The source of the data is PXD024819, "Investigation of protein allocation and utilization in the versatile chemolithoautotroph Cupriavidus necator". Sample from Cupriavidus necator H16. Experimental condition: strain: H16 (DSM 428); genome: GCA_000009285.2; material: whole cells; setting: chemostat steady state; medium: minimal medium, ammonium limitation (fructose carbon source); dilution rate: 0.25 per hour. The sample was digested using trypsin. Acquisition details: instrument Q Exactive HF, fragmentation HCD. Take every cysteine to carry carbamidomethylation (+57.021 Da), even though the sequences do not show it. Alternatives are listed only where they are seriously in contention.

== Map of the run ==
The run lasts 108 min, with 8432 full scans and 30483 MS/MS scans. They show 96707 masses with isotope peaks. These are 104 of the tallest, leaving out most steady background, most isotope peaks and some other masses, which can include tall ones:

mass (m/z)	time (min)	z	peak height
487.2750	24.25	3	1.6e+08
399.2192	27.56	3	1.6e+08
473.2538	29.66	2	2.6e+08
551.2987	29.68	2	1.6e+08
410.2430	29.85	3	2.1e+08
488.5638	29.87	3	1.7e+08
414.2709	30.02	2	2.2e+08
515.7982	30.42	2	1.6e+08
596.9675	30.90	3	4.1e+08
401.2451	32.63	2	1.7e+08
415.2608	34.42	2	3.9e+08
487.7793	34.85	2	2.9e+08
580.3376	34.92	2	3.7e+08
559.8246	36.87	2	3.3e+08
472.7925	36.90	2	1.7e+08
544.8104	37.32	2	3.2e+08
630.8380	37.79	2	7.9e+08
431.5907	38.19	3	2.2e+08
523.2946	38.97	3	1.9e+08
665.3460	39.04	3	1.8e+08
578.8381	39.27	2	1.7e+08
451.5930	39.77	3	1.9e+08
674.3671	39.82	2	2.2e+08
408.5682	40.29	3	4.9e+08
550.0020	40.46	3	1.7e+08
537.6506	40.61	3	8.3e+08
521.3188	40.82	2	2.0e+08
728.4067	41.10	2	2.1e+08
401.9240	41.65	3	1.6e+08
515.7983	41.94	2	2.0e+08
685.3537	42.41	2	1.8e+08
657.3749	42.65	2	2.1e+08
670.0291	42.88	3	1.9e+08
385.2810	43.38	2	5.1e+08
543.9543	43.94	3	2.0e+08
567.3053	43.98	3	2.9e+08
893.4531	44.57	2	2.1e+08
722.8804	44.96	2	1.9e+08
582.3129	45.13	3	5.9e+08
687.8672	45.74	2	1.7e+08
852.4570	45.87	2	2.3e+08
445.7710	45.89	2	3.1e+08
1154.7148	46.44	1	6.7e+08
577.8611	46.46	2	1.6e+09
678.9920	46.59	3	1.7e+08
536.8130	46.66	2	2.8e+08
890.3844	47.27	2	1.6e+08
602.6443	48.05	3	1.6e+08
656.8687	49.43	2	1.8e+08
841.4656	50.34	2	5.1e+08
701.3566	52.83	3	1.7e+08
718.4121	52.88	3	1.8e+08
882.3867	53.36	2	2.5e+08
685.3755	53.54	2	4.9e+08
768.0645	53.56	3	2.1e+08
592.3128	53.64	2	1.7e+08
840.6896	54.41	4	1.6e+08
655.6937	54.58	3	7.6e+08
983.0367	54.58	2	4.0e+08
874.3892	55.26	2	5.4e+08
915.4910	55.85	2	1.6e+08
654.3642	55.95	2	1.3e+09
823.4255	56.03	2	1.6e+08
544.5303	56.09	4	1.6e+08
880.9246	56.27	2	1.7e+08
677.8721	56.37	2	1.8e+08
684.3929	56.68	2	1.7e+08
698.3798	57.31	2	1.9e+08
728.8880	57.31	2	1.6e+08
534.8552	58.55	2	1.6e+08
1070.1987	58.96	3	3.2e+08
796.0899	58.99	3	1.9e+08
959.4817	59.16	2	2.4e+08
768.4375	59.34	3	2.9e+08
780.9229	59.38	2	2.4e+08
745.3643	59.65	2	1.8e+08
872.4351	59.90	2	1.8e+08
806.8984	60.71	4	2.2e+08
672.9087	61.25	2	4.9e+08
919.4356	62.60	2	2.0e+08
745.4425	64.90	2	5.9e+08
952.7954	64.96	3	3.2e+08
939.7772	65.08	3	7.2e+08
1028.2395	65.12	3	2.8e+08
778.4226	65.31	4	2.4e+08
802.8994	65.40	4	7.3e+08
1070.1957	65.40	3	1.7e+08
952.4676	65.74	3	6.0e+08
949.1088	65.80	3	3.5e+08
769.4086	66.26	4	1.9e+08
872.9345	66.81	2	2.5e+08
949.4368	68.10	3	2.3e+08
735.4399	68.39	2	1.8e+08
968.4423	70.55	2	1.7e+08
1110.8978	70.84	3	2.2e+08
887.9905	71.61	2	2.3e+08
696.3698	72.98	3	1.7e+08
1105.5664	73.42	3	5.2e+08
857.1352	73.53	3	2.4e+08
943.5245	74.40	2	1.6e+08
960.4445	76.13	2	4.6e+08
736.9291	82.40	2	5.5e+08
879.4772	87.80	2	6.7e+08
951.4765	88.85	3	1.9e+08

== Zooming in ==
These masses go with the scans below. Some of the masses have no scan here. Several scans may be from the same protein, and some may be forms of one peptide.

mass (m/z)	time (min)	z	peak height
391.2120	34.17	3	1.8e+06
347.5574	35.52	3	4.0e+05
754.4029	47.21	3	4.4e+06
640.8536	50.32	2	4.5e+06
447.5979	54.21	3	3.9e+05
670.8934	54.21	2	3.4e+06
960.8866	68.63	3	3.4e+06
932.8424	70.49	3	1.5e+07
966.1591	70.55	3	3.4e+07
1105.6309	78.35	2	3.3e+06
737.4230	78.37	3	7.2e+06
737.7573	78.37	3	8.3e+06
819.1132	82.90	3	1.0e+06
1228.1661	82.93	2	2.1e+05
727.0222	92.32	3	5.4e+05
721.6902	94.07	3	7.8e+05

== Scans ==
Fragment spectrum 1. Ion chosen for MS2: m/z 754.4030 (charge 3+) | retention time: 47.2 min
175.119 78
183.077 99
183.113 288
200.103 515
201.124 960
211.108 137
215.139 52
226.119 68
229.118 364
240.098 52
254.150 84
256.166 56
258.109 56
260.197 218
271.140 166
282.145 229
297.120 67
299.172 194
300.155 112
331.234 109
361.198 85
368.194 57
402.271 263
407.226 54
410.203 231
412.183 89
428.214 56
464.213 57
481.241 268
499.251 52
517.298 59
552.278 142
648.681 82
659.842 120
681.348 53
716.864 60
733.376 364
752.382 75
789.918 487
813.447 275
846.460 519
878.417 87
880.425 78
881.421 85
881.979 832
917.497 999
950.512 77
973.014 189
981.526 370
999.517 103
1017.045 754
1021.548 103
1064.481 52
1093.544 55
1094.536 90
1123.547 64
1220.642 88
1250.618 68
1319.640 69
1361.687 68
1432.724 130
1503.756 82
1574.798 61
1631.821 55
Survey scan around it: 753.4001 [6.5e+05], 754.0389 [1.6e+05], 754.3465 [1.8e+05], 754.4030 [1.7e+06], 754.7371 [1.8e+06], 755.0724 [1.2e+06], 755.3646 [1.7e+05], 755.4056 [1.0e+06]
Call: EVAQAALLFYRGEPQADAALK (prob. 0.99)
Labelled peaks:
- 917.50: y17²⁺
- 201.12: a2
- 881.98: y16²⁺
- 1017.05: y19²⁺
- 846.46: y15²⁺
- 200.10: internal AQ
- 789.92: y14²⁺
- 981.53: y18²⁺
- 733.38: y13²⁺
- 229.12: b2
- 813.45: y8
- 481.24: b5-H2O
- 402.27: y4
- 410.20: b4-H2O
- 282.15: b3-H2O
- 260.20: y2
- 299.17: internal VAQ
- 973.01: y18-NH3²⁺
- 271.14: internal AQA
- 552.28: b6-H2O
- 211.11: b2-H2O
- 659.84: y12²⁺
- 300.16: b3
- 331.23: y3
- 999.52: y10
- 412.18: internal GEPQ
- 226.12: internal PQ
- 517.30: y5
- 258.11: internal ADA
- 428.21: b4
- 256.17: internal AAL
- 407.23: y8²⁺
- 499.25: b5

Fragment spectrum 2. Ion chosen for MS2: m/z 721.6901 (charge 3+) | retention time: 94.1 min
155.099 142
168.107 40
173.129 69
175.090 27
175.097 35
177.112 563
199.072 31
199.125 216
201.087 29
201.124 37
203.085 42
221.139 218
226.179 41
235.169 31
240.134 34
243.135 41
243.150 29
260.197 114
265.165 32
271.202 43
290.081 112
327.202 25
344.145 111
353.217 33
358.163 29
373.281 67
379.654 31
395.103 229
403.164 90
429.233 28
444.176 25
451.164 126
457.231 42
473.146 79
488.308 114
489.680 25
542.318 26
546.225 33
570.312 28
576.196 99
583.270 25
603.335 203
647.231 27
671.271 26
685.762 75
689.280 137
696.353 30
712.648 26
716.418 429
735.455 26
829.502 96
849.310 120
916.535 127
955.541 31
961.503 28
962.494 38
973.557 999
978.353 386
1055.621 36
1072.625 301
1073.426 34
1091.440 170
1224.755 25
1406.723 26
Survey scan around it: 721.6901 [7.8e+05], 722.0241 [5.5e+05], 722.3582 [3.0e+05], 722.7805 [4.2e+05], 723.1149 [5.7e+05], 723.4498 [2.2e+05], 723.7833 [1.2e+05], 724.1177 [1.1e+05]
Call: MAEDELCELVGSLLDDILK (prob. 0.99)
Labelled peaks:
- 973.56: y9
- 716.42: y6
- 978.35: b8
- 1072.63: y10
- 603.34: y5
- 1091.44: b9
- 689.28: b6
- 916.54: y8
- 849.31: b7
- 260.20: y2
- 488.31: y4
- 290.08: internal CE
- 344.15: internal LDD
- 576.20: b5
- 829.50: y7
- 403.16: internal ELC
- 173.13: internal SL-CO
- 373.28: y3
- 457.23: internal LLDD
- 203.09: b2
- 243.14: internal EL
- 201.12: internal SL
- 1073.43: b9-H2O
- 955.54: y9-H2O
- 358.16: internal DEL
- 201.09: internal AE
- 429.23: internal SLLD
- 175.09: a2
- 671.27: b6-H2O

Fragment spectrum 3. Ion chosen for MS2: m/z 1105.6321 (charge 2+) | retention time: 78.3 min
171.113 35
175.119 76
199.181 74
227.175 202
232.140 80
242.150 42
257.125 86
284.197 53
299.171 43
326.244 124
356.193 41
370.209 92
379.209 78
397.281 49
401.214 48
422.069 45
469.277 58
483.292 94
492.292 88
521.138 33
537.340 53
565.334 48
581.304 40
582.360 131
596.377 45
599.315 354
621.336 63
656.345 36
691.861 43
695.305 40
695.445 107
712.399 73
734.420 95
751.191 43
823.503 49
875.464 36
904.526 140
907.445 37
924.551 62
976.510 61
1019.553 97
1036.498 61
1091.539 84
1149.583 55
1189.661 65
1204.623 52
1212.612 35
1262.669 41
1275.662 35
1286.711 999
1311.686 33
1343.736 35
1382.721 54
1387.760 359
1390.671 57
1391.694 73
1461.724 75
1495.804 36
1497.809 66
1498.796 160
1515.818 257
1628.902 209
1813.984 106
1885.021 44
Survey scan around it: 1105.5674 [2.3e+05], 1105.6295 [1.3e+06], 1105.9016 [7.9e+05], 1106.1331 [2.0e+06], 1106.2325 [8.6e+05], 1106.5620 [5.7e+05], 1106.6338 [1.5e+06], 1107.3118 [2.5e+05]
Call: LLVAGQLQTPGIDAVLELFGR (prob. 0.99)
Labelled peaks:
- 1286.71: y12
- 1387.76: y13
- 1515.82: y14
- 1628.90: y15
- 227.18: b2
- 1498.80: y14-NH3
- 904.53: y8
- 582.36: b6
- 326.24: b3
- 695.45: b7
- 1813.98: y17
- 1019.55: y9
- 734.42: y6
- 370.21: internal QLQ
- 492.29: y4
- 257.13: internal AGQ
- 232.14: y2
- 379.21: y3
- 175.12: y1
- 199.18: a2
- 1497.81: y14-H2O
- 1189.66: y11
- 621.34: y5
- 924.55: b9
- 284.20: internal LVA
- 823.50: b8
- 397.28: b4
- 565.33: b6-NH3
- 1885.02: y18
- 299.17: internal GQL
- 242.15: internal QL
- 356.19: internal VAGQ
- 171.11: internal VA

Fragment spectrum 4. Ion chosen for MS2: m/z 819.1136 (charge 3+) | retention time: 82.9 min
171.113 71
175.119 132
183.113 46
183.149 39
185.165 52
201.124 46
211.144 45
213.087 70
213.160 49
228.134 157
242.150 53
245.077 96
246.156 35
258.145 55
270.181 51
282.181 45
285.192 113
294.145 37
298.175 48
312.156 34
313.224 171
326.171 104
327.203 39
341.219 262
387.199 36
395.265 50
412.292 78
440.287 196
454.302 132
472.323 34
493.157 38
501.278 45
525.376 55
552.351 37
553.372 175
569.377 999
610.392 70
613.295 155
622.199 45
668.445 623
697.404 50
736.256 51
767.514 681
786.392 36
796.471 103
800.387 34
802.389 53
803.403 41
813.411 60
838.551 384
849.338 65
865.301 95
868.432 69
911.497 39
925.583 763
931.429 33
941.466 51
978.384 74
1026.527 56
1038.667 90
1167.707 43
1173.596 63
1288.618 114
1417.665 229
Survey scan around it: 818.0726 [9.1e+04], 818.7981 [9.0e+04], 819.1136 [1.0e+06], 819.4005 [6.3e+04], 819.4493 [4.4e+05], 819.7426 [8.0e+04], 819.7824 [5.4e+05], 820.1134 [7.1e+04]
Call: VAGIVLGWDDFDELSAVVPLLAR (prob. 0.99)
Labelled peaks:
- 569.38: y5
- 925.58: y9
- 767.51: y7
- 668.45: y6
- 838.55: y8
- 341.22: b4
- 1417.67: b13
- 440.29: b5
- 553.37: b6
- 313.22: a4
- 228.13: b3
- 175.12: y1
- 1288.62: b12
- 285.19: y5²⁺
- 796.47: b8
- 245.08: internal DE
- 1038.67: y10
- 412.29: a5
- 171.11: b2
- 610.39: b7
- 1173.60: b11
- 1026.53: b10
- 525.38: a6
- 258.15: internal SAV
- 242.15: internal AGI
- 185.17: internal IV-CO
- 270.18: internal GIV
- 395.27: internal PLLA
- 213.16: internal IV
- 183.11: internal LS-H2O
- 201.12: internal LS
- 211.14: internal PL
- 1167.71: y11
- 911.50: b9
- 183.15: internal PL-CO
- 493.16: internal DDFD
- 552.35: y5-NH3
- 246.16: y2
- 472.32: y4

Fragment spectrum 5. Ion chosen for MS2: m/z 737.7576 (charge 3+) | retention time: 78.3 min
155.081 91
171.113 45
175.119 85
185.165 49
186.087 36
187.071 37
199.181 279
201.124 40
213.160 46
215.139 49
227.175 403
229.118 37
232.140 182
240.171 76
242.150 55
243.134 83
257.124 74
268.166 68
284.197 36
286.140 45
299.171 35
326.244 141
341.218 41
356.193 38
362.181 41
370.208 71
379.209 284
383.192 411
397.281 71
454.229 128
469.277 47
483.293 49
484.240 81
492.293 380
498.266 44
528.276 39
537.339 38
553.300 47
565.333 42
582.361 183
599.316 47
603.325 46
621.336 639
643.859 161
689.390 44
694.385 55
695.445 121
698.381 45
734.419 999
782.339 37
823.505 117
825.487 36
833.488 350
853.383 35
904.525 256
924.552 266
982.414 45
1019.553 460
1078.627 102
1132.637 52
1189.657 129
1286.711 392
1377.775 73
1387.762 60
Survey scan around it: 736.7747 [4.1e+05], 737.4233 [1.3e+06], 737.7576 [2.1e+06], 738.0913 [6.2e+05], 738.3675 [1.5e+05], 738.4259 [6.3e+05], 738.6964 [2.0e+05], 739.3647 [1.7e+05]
Call: LLVAGQLQTPGIDAVLELFGR via the M+1 peak (prob. 0.99)
Labelled peaks:
- 734.42: y6
- 621.34: y5
- 1019.55: y9
- 383.19: internal PGID
- 227.18: b2
- 1286.71: y12
- 492.29: y4
- 833.49: y7
- 379.21: y3
- 199.18: a2
- 924.55: b9
- 904.53: y8
- 582.36: b6
- 232.14: y2
- 643.86: y12²⁺
- 326.24: b3
- 1189.66: y11
- 454.23: internal PGIDA
- 695.45: b7
- 823.51: b8
- 1078.63: b11
- 155.08: internal PG
- 175.12: y1
- 243.13: internal LE
- 257.12: internal AGQ
- 1377.78: b14
- 397.28: b4
- 370.21: internal QLQ
- 268.17: internal PGI
- 1387.76: y13
- 694.39: y13²⁺
- 242.15: internal QL
- 1132.64: y10
- 215.14: internal LE-CO
- 185.17: internal LV-CO
- 553.30: internal PGIDAV
- 603.33: y5-H2O
- 213.16: internal LV
- 171.11: internal VA
- 286.14: internal GID
- 565.33: b6-NH3
- 362.18: y3-NH3
- 341.22: internal LVAG
- 201.12: internal ID-CO
- 356.19: internal VAGQ
- 187.07: internal DA
- 229.12: internal ID
- 186.09: internal GQ
- 284.20: internal LVA
- 299.17: internal GQL

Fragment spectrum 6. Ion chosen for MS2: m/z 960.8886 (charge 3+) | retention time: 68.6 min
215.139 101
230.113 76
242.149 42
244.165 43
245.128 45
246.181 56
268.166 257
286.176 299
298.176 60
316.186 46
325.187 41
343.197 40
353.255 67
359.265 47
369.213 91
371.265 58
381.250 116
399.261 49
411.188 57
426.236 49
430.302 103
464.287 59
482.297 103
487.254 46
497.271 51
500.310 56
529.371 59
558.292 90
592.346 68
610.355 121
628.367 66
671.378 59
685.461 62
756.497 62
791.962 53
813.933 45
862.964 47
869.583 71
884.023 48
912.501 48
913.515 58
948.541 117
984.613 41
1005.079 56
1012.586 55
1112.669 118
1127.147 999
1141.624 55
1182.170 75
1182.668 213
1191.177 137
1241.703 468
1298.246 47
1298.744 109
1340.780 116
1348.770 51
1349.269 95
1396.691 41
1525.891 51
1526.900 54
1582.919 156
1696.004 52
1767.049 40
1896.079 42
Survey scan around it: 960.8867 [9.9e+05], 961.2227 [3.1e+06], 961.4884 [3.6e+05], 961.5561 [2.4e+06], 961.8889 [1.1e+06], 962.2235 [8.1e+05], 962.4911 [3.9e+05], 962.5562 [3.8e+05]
Call: LATLTQPFIEALGGKVEGADLAGVVALVK (prob. 0.99)
Labelled peaks:
- 1127.15: y23²⁺
- 1241.70: y13
- 286.18: b3
- 268.17: b3-H2O
- 1182.67: y24-NH3²⁺
- 1582.92: y17
- 1191.18: y24²⁺
- 610.36: b6-H2O
- 1112.67: y12
- 948.54: y20²⁺
- 1340.78: y14
- 381.25: b4-H2O
- 1298.74: b12
- 430.30: y4
- 482.30: b5-H2O
- 215.14: internal TL
- 1349.27: y27²⁺ 13C
- 558.29: internal PFIEA
- 230.11: internal TQ
- 1182.17: y24-H2O²⁺
- 869.58: y9
- 628.37: b6
- 685.46: y7
- 756.50: y8
- 298.18: internal TLT-H2O
- 671.38: internal PFIEAL
- 529.37: y5
- 371.27: a4
- 913.52: b18²⁺
- 1005.08: y21²⁺
- 246.18: y2
- 500.31: b5
- 1526.90: y16 13C
- 791.96: y17²⁺
- 1696.00: y18
- 1348.77: y27²⁺
- 1525.89: y16
- 399.26: b4
- 884.02: y19²⁺
- 359.27: y3
- 1298.25: y26²⁺
- 316.19: internal TLT
- 487.25: internal PFIE
- 245.13: internal PF
- 242.15: internal ALG
- 1896.08: y20
- 325.19: internal LTQ-H2O
- 984.61: y10
- 343.20: internal LTQ
- 1767.05: y19

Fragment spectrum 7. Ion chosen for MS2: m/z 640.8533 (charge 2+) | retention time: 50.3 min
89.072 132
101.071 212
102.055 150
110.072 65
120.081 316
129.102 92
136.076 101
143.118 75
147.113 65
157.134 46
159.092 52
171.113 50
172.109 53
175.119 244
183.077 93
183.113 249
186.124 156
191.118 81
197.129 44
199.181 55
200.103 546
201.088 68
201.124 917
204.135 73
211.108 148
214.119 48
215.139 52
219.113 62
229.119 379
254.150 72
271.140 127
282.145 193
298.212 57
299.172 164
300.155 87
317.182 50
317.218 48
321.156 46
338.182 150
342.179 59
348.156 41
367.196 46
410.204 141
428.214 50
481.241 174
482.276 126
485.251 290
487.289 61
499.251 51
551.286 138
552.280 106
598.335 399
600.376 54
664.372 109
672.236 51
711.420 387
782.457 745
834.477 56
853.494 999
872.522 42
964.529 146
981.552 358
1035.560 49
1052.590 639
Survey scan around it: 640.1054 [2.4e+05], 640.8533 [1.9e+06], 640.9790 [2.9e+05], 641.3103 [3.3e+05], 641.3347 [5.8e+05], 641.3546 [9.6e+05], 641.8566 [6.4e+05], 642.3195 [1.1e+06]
Compared with scan 1, the neutral mass is about 980.50 Da lighter. Shared peaks include that scan's b2, b3, b4 and b5.
Call: EVAQAALLFYR (prob. 0.99)
Labelled peaks:
- 853.49: y7
- 201.12: a2
- 782.46: y6
- 1052.59: y9
- 200.10: internal AQ
- 598.34: y4
- 711.42: y5
- 229.12: b2
- 981.55: y8
- 120.08: imm. F
- 485.25: y3
- 175.12: y1
- 101.07: imm. Q
- 282.15: b3-H2O
- 481.24: b5-H2O
- 299.17: internal VAQ
- 102.06: a1
- 338.18: y2
- 211.11: b2-H2O
- 964.53: y8-NH3
- 410.20: b4-H2O
- 271.14: internal AQA
- 552.28: b6-H2O
- 136.08: imm. Y
- 300.16: b3
- 143.12: internal VA-CO
- 342.18: internal AQAA
- 298.21: internal ALL
- 172.11: internal AQ-CO
- 499.25: b5
- 171.11: internal VA
- 428.21: b4
- 1035.56: y9-NH3
- 321.16: y2-NH3

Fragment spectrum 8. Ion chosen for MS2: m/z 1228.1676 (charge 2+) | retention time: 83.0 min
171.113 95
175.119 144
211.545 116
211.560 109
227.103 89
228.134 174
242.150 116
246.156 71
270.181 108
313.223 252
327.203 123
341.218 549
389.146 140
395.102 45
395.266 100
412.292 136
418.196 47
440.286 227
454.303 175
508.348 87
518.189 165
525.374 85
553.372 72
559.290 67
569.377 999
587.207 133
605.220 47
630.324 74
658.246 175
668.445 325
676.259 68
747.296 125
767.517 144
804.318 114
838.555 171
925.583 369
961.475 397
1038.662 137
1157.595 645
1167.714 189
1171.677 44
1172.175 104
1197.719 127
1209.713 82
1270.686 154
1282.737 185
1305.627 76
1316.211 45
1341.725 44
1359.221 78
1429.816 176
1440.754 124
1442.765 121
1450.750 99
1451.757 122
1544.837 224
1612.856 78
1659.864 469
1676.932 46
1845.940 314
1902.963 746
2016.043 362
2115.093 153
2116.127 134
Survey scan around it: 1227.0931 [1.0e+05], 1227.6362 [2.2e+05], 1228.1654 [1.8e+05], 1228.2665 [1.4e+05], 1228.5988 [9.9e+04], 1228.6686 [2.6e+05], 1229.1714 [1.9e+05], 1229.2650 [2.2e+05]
The same neutral mass as scan 4, at another charge and at about the same time. The peaks in common include scan 4's y2, y5, y6, y7, y8, y9, y10 and y11.
Call: VAGIVLGWDDFDELSAVVPLLAR (prob. 0.99)
Labelled peaks:
- 569.38: y5
- 1902.96: y17
- 341.22: b4
- 1659.86: y15
- 925.58: y9
- 2016.04: y18
- 668.45: y6
- 1845.94: y16
- 313.22: a4
- 440.29: b5
- 1544.84: y14
- 1167.71: y11
- 1282.74: y12
- 1429.82: y13
- 228.13: b3
- 838.56: y8
- 767.52: y7
- 175.12: y1
- 1038.66: y10
- 412.29: a5
- 242.15: internal AGI
- 270.18: internal GIV
- 395.27: internal PLLA
- 171.11: b2
- 525.37: a6
- 553.37: b6
- 246.16: y2

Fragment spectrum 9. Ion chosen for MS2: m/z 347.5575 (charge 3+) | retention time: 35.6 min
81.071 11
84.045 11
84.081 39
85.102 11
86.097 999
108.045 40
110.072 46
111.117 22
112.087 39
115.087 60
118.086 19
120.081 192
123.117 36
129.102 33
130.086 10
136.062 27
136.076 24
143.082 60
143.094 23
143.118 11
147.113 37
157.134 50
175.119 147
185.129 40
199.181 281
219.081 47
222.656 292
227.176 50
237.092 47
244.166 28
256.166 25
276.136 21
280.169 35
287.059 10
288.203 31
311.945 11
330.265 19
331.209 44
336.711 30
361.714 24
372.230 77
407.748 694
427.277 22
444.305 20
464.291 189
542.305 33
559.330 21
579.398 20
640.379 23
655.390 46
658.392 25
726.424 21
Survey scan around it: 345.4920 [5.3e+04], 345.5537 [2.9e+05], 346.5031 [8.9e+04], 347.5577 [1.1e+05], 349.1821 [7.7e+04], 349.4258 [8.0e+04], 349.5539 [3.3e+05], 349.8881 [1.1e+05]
Call: LIAALDLRR (prob. 0.99)
Labelled peaks:
- 86.10: imm. L/I
- 407.75: y7²⁺
- 222.66: y3²⁺
- 199.18: a2
- 464.29: y8²⁺
- 175.12: y1
- 372.23: y6²⁺
- 143.08: internal AA
- 115.09: internal AA-CO
- 157.13: internal IA-CO
- 227.18: b2
- 655.39: y5-NH3
- 185.13: internal IA
- 112.09: imm. R-NH3
- 280.17: y4²⁺
- 542.31: y4-NH3
- 336.71: y5²⁺
- 256.17: internal IAA
- 427.28: y3-NH3
- 726.42: y6-NH3
- 559.33: y4
- 444.31: y3

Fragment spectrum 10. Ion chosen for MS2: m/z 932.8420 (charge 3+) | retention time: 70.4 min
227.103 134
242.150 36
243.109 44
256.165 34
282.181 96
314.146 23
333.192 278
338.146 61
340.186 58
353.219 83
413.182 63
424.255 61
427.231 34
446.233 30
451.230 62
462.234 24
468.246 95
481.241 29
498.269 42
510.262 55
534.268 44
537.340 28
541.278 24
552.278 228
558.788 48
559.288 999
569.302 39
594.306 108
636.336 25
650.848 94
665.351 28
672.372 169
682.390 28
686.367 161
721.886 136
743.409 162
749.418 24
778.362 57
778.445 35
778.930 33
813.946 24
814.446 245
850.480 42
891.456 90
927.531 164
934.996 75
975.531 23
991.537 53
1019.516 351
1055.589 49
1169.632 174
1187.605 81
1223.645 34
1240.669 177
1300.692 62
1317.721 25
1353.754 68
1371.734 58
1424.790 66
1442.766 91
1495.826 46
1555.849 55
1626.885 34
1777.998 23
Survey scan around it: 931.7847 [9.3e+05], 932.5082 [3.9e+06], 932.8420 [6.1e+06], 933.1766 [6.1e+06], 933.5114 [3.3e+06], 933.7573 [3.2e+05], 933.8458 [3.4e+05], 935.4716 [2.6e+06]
Call: AEHLTPEIQPALAALANQLAALPEWK via the M+1 peak (prob. 0.99)
Labelled peaks:
- 559.29: y4
- 1019.52: b9
- 333.19: y2
- 814.45: y7
- 552.28: b5
- 1240.67: y11
- 1169.63: y10
- 672.37: y5
- 927.53: y8
- 743.41: y6
- 686.37: b13²⁺
- 721.89: b14²⁺
- 227.10: internal PE
- 594.31: b11²⁺
- 282.18: internal PAL
- 468.25: internal PEIQ
- 650.85: b12²⁺
- 1442.77: b14
- 891.46: b8
- 353.22: internal PALA
- 1187.61: b11
- 935.00: b18²⁺
- 1353.75: y12
- 1424.79: y13
- 413.18: internal PEW
- 451.23: b4
- 1300.69: b12
- 424.26: internal PALAA
- 338.15: b3
- 340.19: internal PEI
- 1371.73: b13
- 510.26: b9²⁺
- 1555.85: b15
- 991.54: b19²⁺
- 1055.59: y9
- 558.79: b10²⁺
- 1495.83: y14
- 534.27: b5-H2O
- 243.11: internal NQ
- 242.15: internal IQ
- 1223.65: y11-NH3
- 1626.89: b16
- 256.17: internal ALA
- 427.23: internal LANQ
- 446.23: b8²⁺
- 481.24: internal EHLT
- 537.34: internal PALAAL
- 636.34: internal PEIQPA
- 462.23: y3
- 813.95: b16²⁺
- 541.28: y4-H2O
- 314.15: internal ANQ

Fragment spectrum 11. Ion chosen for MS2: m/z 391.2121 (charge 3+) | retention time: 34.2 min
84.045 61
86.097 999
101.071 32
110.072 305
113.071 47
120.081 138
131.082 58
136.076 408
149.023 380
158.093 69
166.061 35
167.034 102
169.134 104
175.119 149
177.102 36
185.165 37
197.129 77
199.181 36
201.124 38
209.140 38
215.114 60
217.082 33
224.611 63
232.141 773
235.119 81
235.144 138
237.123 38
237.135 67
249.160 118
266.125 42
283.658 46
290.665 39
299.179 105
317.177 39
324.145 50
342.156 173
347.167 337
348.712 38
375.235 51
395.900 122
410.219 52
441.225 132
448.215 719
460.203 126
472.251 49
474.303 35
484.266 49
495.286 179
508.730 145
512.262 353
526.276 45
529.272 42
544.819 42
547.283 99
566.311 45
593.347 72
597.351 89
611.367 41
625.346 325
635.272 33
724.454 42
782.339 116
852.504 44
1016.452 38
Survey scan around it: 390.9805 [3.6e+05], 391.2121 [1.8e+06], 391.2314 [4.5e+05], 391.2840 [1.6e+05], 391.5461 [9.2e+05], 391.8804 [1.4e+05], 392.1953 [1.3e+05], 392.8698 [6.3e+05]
Call: GFHVALVTDGR (prob. 0.99)
Labelled peaks:
- 86.10: imm. L/I
- 232.14: y2
- 448.22: y4
- 512.26: b5
- 347.17: y3
- 625.35: b6
- 110.07: imm. H
- 342.16: b3
- 175.12: y1
- 120.08: imm. F
- 441.23: b4
- 547.28: y5
- 597.35: a6
- 158.09: y1-NH3
- 237.14: internal HV
- 224.61: y4²⁺
- 215.11: y2-NH3
- 324.15: b3-H2O
- 484.27: y9²⁺
- 529.27: y5-H2O
- 209.14: internal HV-CO
- 201.12: internal VT
- 177.10: a2
- 217.08: internal TD

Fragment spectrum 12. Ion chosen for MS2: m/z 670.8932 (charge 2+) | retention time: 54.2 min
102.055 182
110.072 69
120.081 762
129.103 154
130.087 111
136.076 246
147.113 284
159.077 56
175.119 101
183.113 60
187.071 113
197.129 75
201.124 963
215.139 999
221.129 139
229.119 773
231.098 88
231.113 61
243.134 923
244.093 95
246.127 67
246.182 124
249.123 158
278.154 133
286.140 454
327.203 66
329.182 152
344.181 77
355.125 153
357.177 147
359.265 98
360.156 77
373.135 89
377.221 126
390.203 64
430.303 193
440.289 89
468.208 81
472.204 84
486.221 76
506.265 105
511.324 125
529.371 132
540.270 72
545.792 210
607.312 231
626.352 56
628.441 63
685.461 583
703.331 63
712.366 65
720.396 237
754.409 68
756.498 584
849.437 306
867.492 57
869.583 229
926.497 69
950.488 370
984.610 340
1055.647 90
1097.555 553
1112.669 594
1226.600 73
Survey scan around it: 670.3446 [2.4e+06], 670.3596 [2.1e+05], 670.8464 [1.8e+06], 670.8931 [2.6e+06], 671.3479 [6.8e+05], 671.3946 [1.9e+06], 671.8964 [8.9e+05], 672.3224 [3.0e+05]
Compared with scan 6, the neutral mass is about 1539.87 Da lighter. Recurring here: scan 6's y3, y4, y5, y7, y8, y9, y10 and y12.
Call: VEGADLAGVVALVK (prob. 0.99)
Labelled peaks:
- 201.12: a2
- 229.12: b2
- 1112.67: y12
- 756.50: y8
- 685.46: y7
- 286.14: b3
- 984.61: y10
- 147.11: y1
- 869.58: y9
- 430.30: y4
- 102.06: imm. E
- 129.10: y1-H2O
- 329.18: a4
- 357.18: b4
- 529.37: y5
- 246.18: y2
- 187.07: internal EG
- 130.09: y1-NH3
- 359.27: y3
- 244.09: internal GAD
- 1055.65: y11
- 373.14: internal EGAD
- 472.20: b5
- 327.20: internal AGVV
- 628.44: y6
- 159.08: internal EG-CO
Probable second peptide in the scan: LEFTELTEVMK, charge 2, m/z 670.34; its peaks: b2 243.13, y2 278.15, y3 377.22, b3 390.20, y4 506.27, y5 607.31, y6 720.40, y7 849.44, y8 950.49, y9 1097.56, y10 1226.60

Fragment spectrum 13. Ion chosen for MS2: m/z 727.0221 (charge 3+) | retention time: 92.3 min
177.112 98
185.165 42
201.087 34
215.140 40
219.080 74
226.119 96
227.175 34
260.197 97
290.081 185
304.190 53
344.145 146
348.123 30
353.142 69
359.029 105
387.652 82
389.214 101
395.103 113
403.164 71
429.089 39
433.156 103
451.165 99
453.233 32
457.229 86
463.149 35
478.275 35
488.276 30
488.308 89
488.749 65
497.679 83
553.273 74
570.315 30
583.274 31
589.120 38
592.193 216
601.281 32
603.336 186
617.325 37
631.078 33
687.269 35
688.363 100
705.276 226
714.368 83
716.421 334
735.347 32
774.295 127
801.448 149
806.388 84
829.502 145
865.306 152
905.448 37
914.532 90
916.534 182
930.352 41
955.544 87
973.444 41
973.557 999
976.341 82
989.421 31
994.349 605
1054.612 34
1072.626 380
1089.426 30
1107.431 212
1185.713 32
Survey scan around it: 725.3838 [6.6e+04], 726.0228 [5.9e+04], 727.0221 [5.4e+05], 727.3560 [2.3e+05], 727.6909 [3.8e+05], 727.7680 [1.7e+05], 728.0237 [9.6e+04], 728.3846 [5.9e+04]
Against scan 2, the neutral mass is about 16.00 Da heavier. Recurring here: that scan's y2, y4, y5, y6, y7, y8, y9 and y10. Moved by the same mass: that scan's b2 to 219.08, b5 to 592.19, b6 to 705.28, b7 to 865.31, b8 to 994.35.
Call: M[+15.9949]AEDELCELVGSLLDDILK (prob. 0.99)
Labelled peaks:
- 973.56: y9
- 994.35: b8
- 1072.63: y10
- 716.42: y6
- 705.28: b6
- 592.19: b5
- 1107.43: b9
- 603.34: y5
- 290.08: internal CE
- 916.53: y8
- 865.31: b7
- 344.15: internal LDD
- 829.50: y7
- 260.20: y2
- 488.31: y4
- 955.54: y9-H2O
- 457.23: internal LLDD
- 976.34: b8-H2O
- 219.08: b2
- 403.16: internal ELC
- 930.35: b8-CH4SO
- 478.28: y9-H2O²⁺
- 687.27: b6-H2O
- 463.15: b4
- 1054.61: y10-H2O
- 227.18: internal LL
- 201.09: internal AE
- 1185.71: y11
- 348.12: b3
- 1089.43: b9-H2O

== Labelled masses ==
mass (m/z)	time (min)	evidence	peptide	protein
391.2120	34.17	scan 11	GFHVALVTDGR	edd2
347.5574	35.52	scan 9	LIAALDLRR	cpaF3
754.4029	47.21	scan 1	EVAQAALLFYRGEPQADAALK	gltX
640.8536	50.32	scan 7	EVAQAALLFYR	gltX
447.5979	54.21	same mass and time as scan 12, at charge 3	VEGADLAGVVALVK	gltX
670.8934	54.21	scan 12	VEGADLAGVVALVK	gltX
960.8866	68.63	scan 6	LATLTQPFIEALGGKVEGADLAGVVALVK	gltX
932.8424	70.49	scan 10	AEHLTPEIQPALAALANQLAALPEWK via the M+1 peak	gltX
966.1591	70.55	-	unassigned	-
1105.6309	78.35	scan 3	LLVAGQLQTPGIDAVLELFGR	gltX
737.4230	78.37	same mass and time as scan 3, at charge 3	LLVAGQLQTPGIDAVLELFGR	gltX
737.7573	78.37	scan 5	LLVAGQLQTPGIDAVLELFGR via the M+1 peak	gltX
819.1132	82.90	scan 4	VAGIVLGWDDFDELSAVVPLLAR	edd2
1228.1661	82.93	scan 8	VAGIVLGWDDFDELSAVVPLLAR	edd2
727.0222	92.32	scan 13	M[+15.9949]AEDELCELVGSLLDDILK	cpaF3
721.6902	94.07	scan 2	MAEDELCELVGSLLDDILK	cpaF3

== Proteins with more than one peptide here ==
- Scans 1, 3, 5, 6, 7, 10 and 12: 6 peptides of Glutamate--tRNA ligase (gltX, Q0K926). These scans cover residues 325-353, 361-407 and 435-455 of its 466 residues.
- Scans 2, 9 and 13: 2 peptides of Flp pilus assembly ATPase CpaF (cpaF3, Q0KCZ5). These scans cover residues 210-218 and 224-242 of its 619 residues.
- Scans 4, 8 and 11: 2 peptides of Phosphogluconate dehydratase (edd2, Q0JY25). These scans cover residues 315-337 and 503-513 of its 618 residues.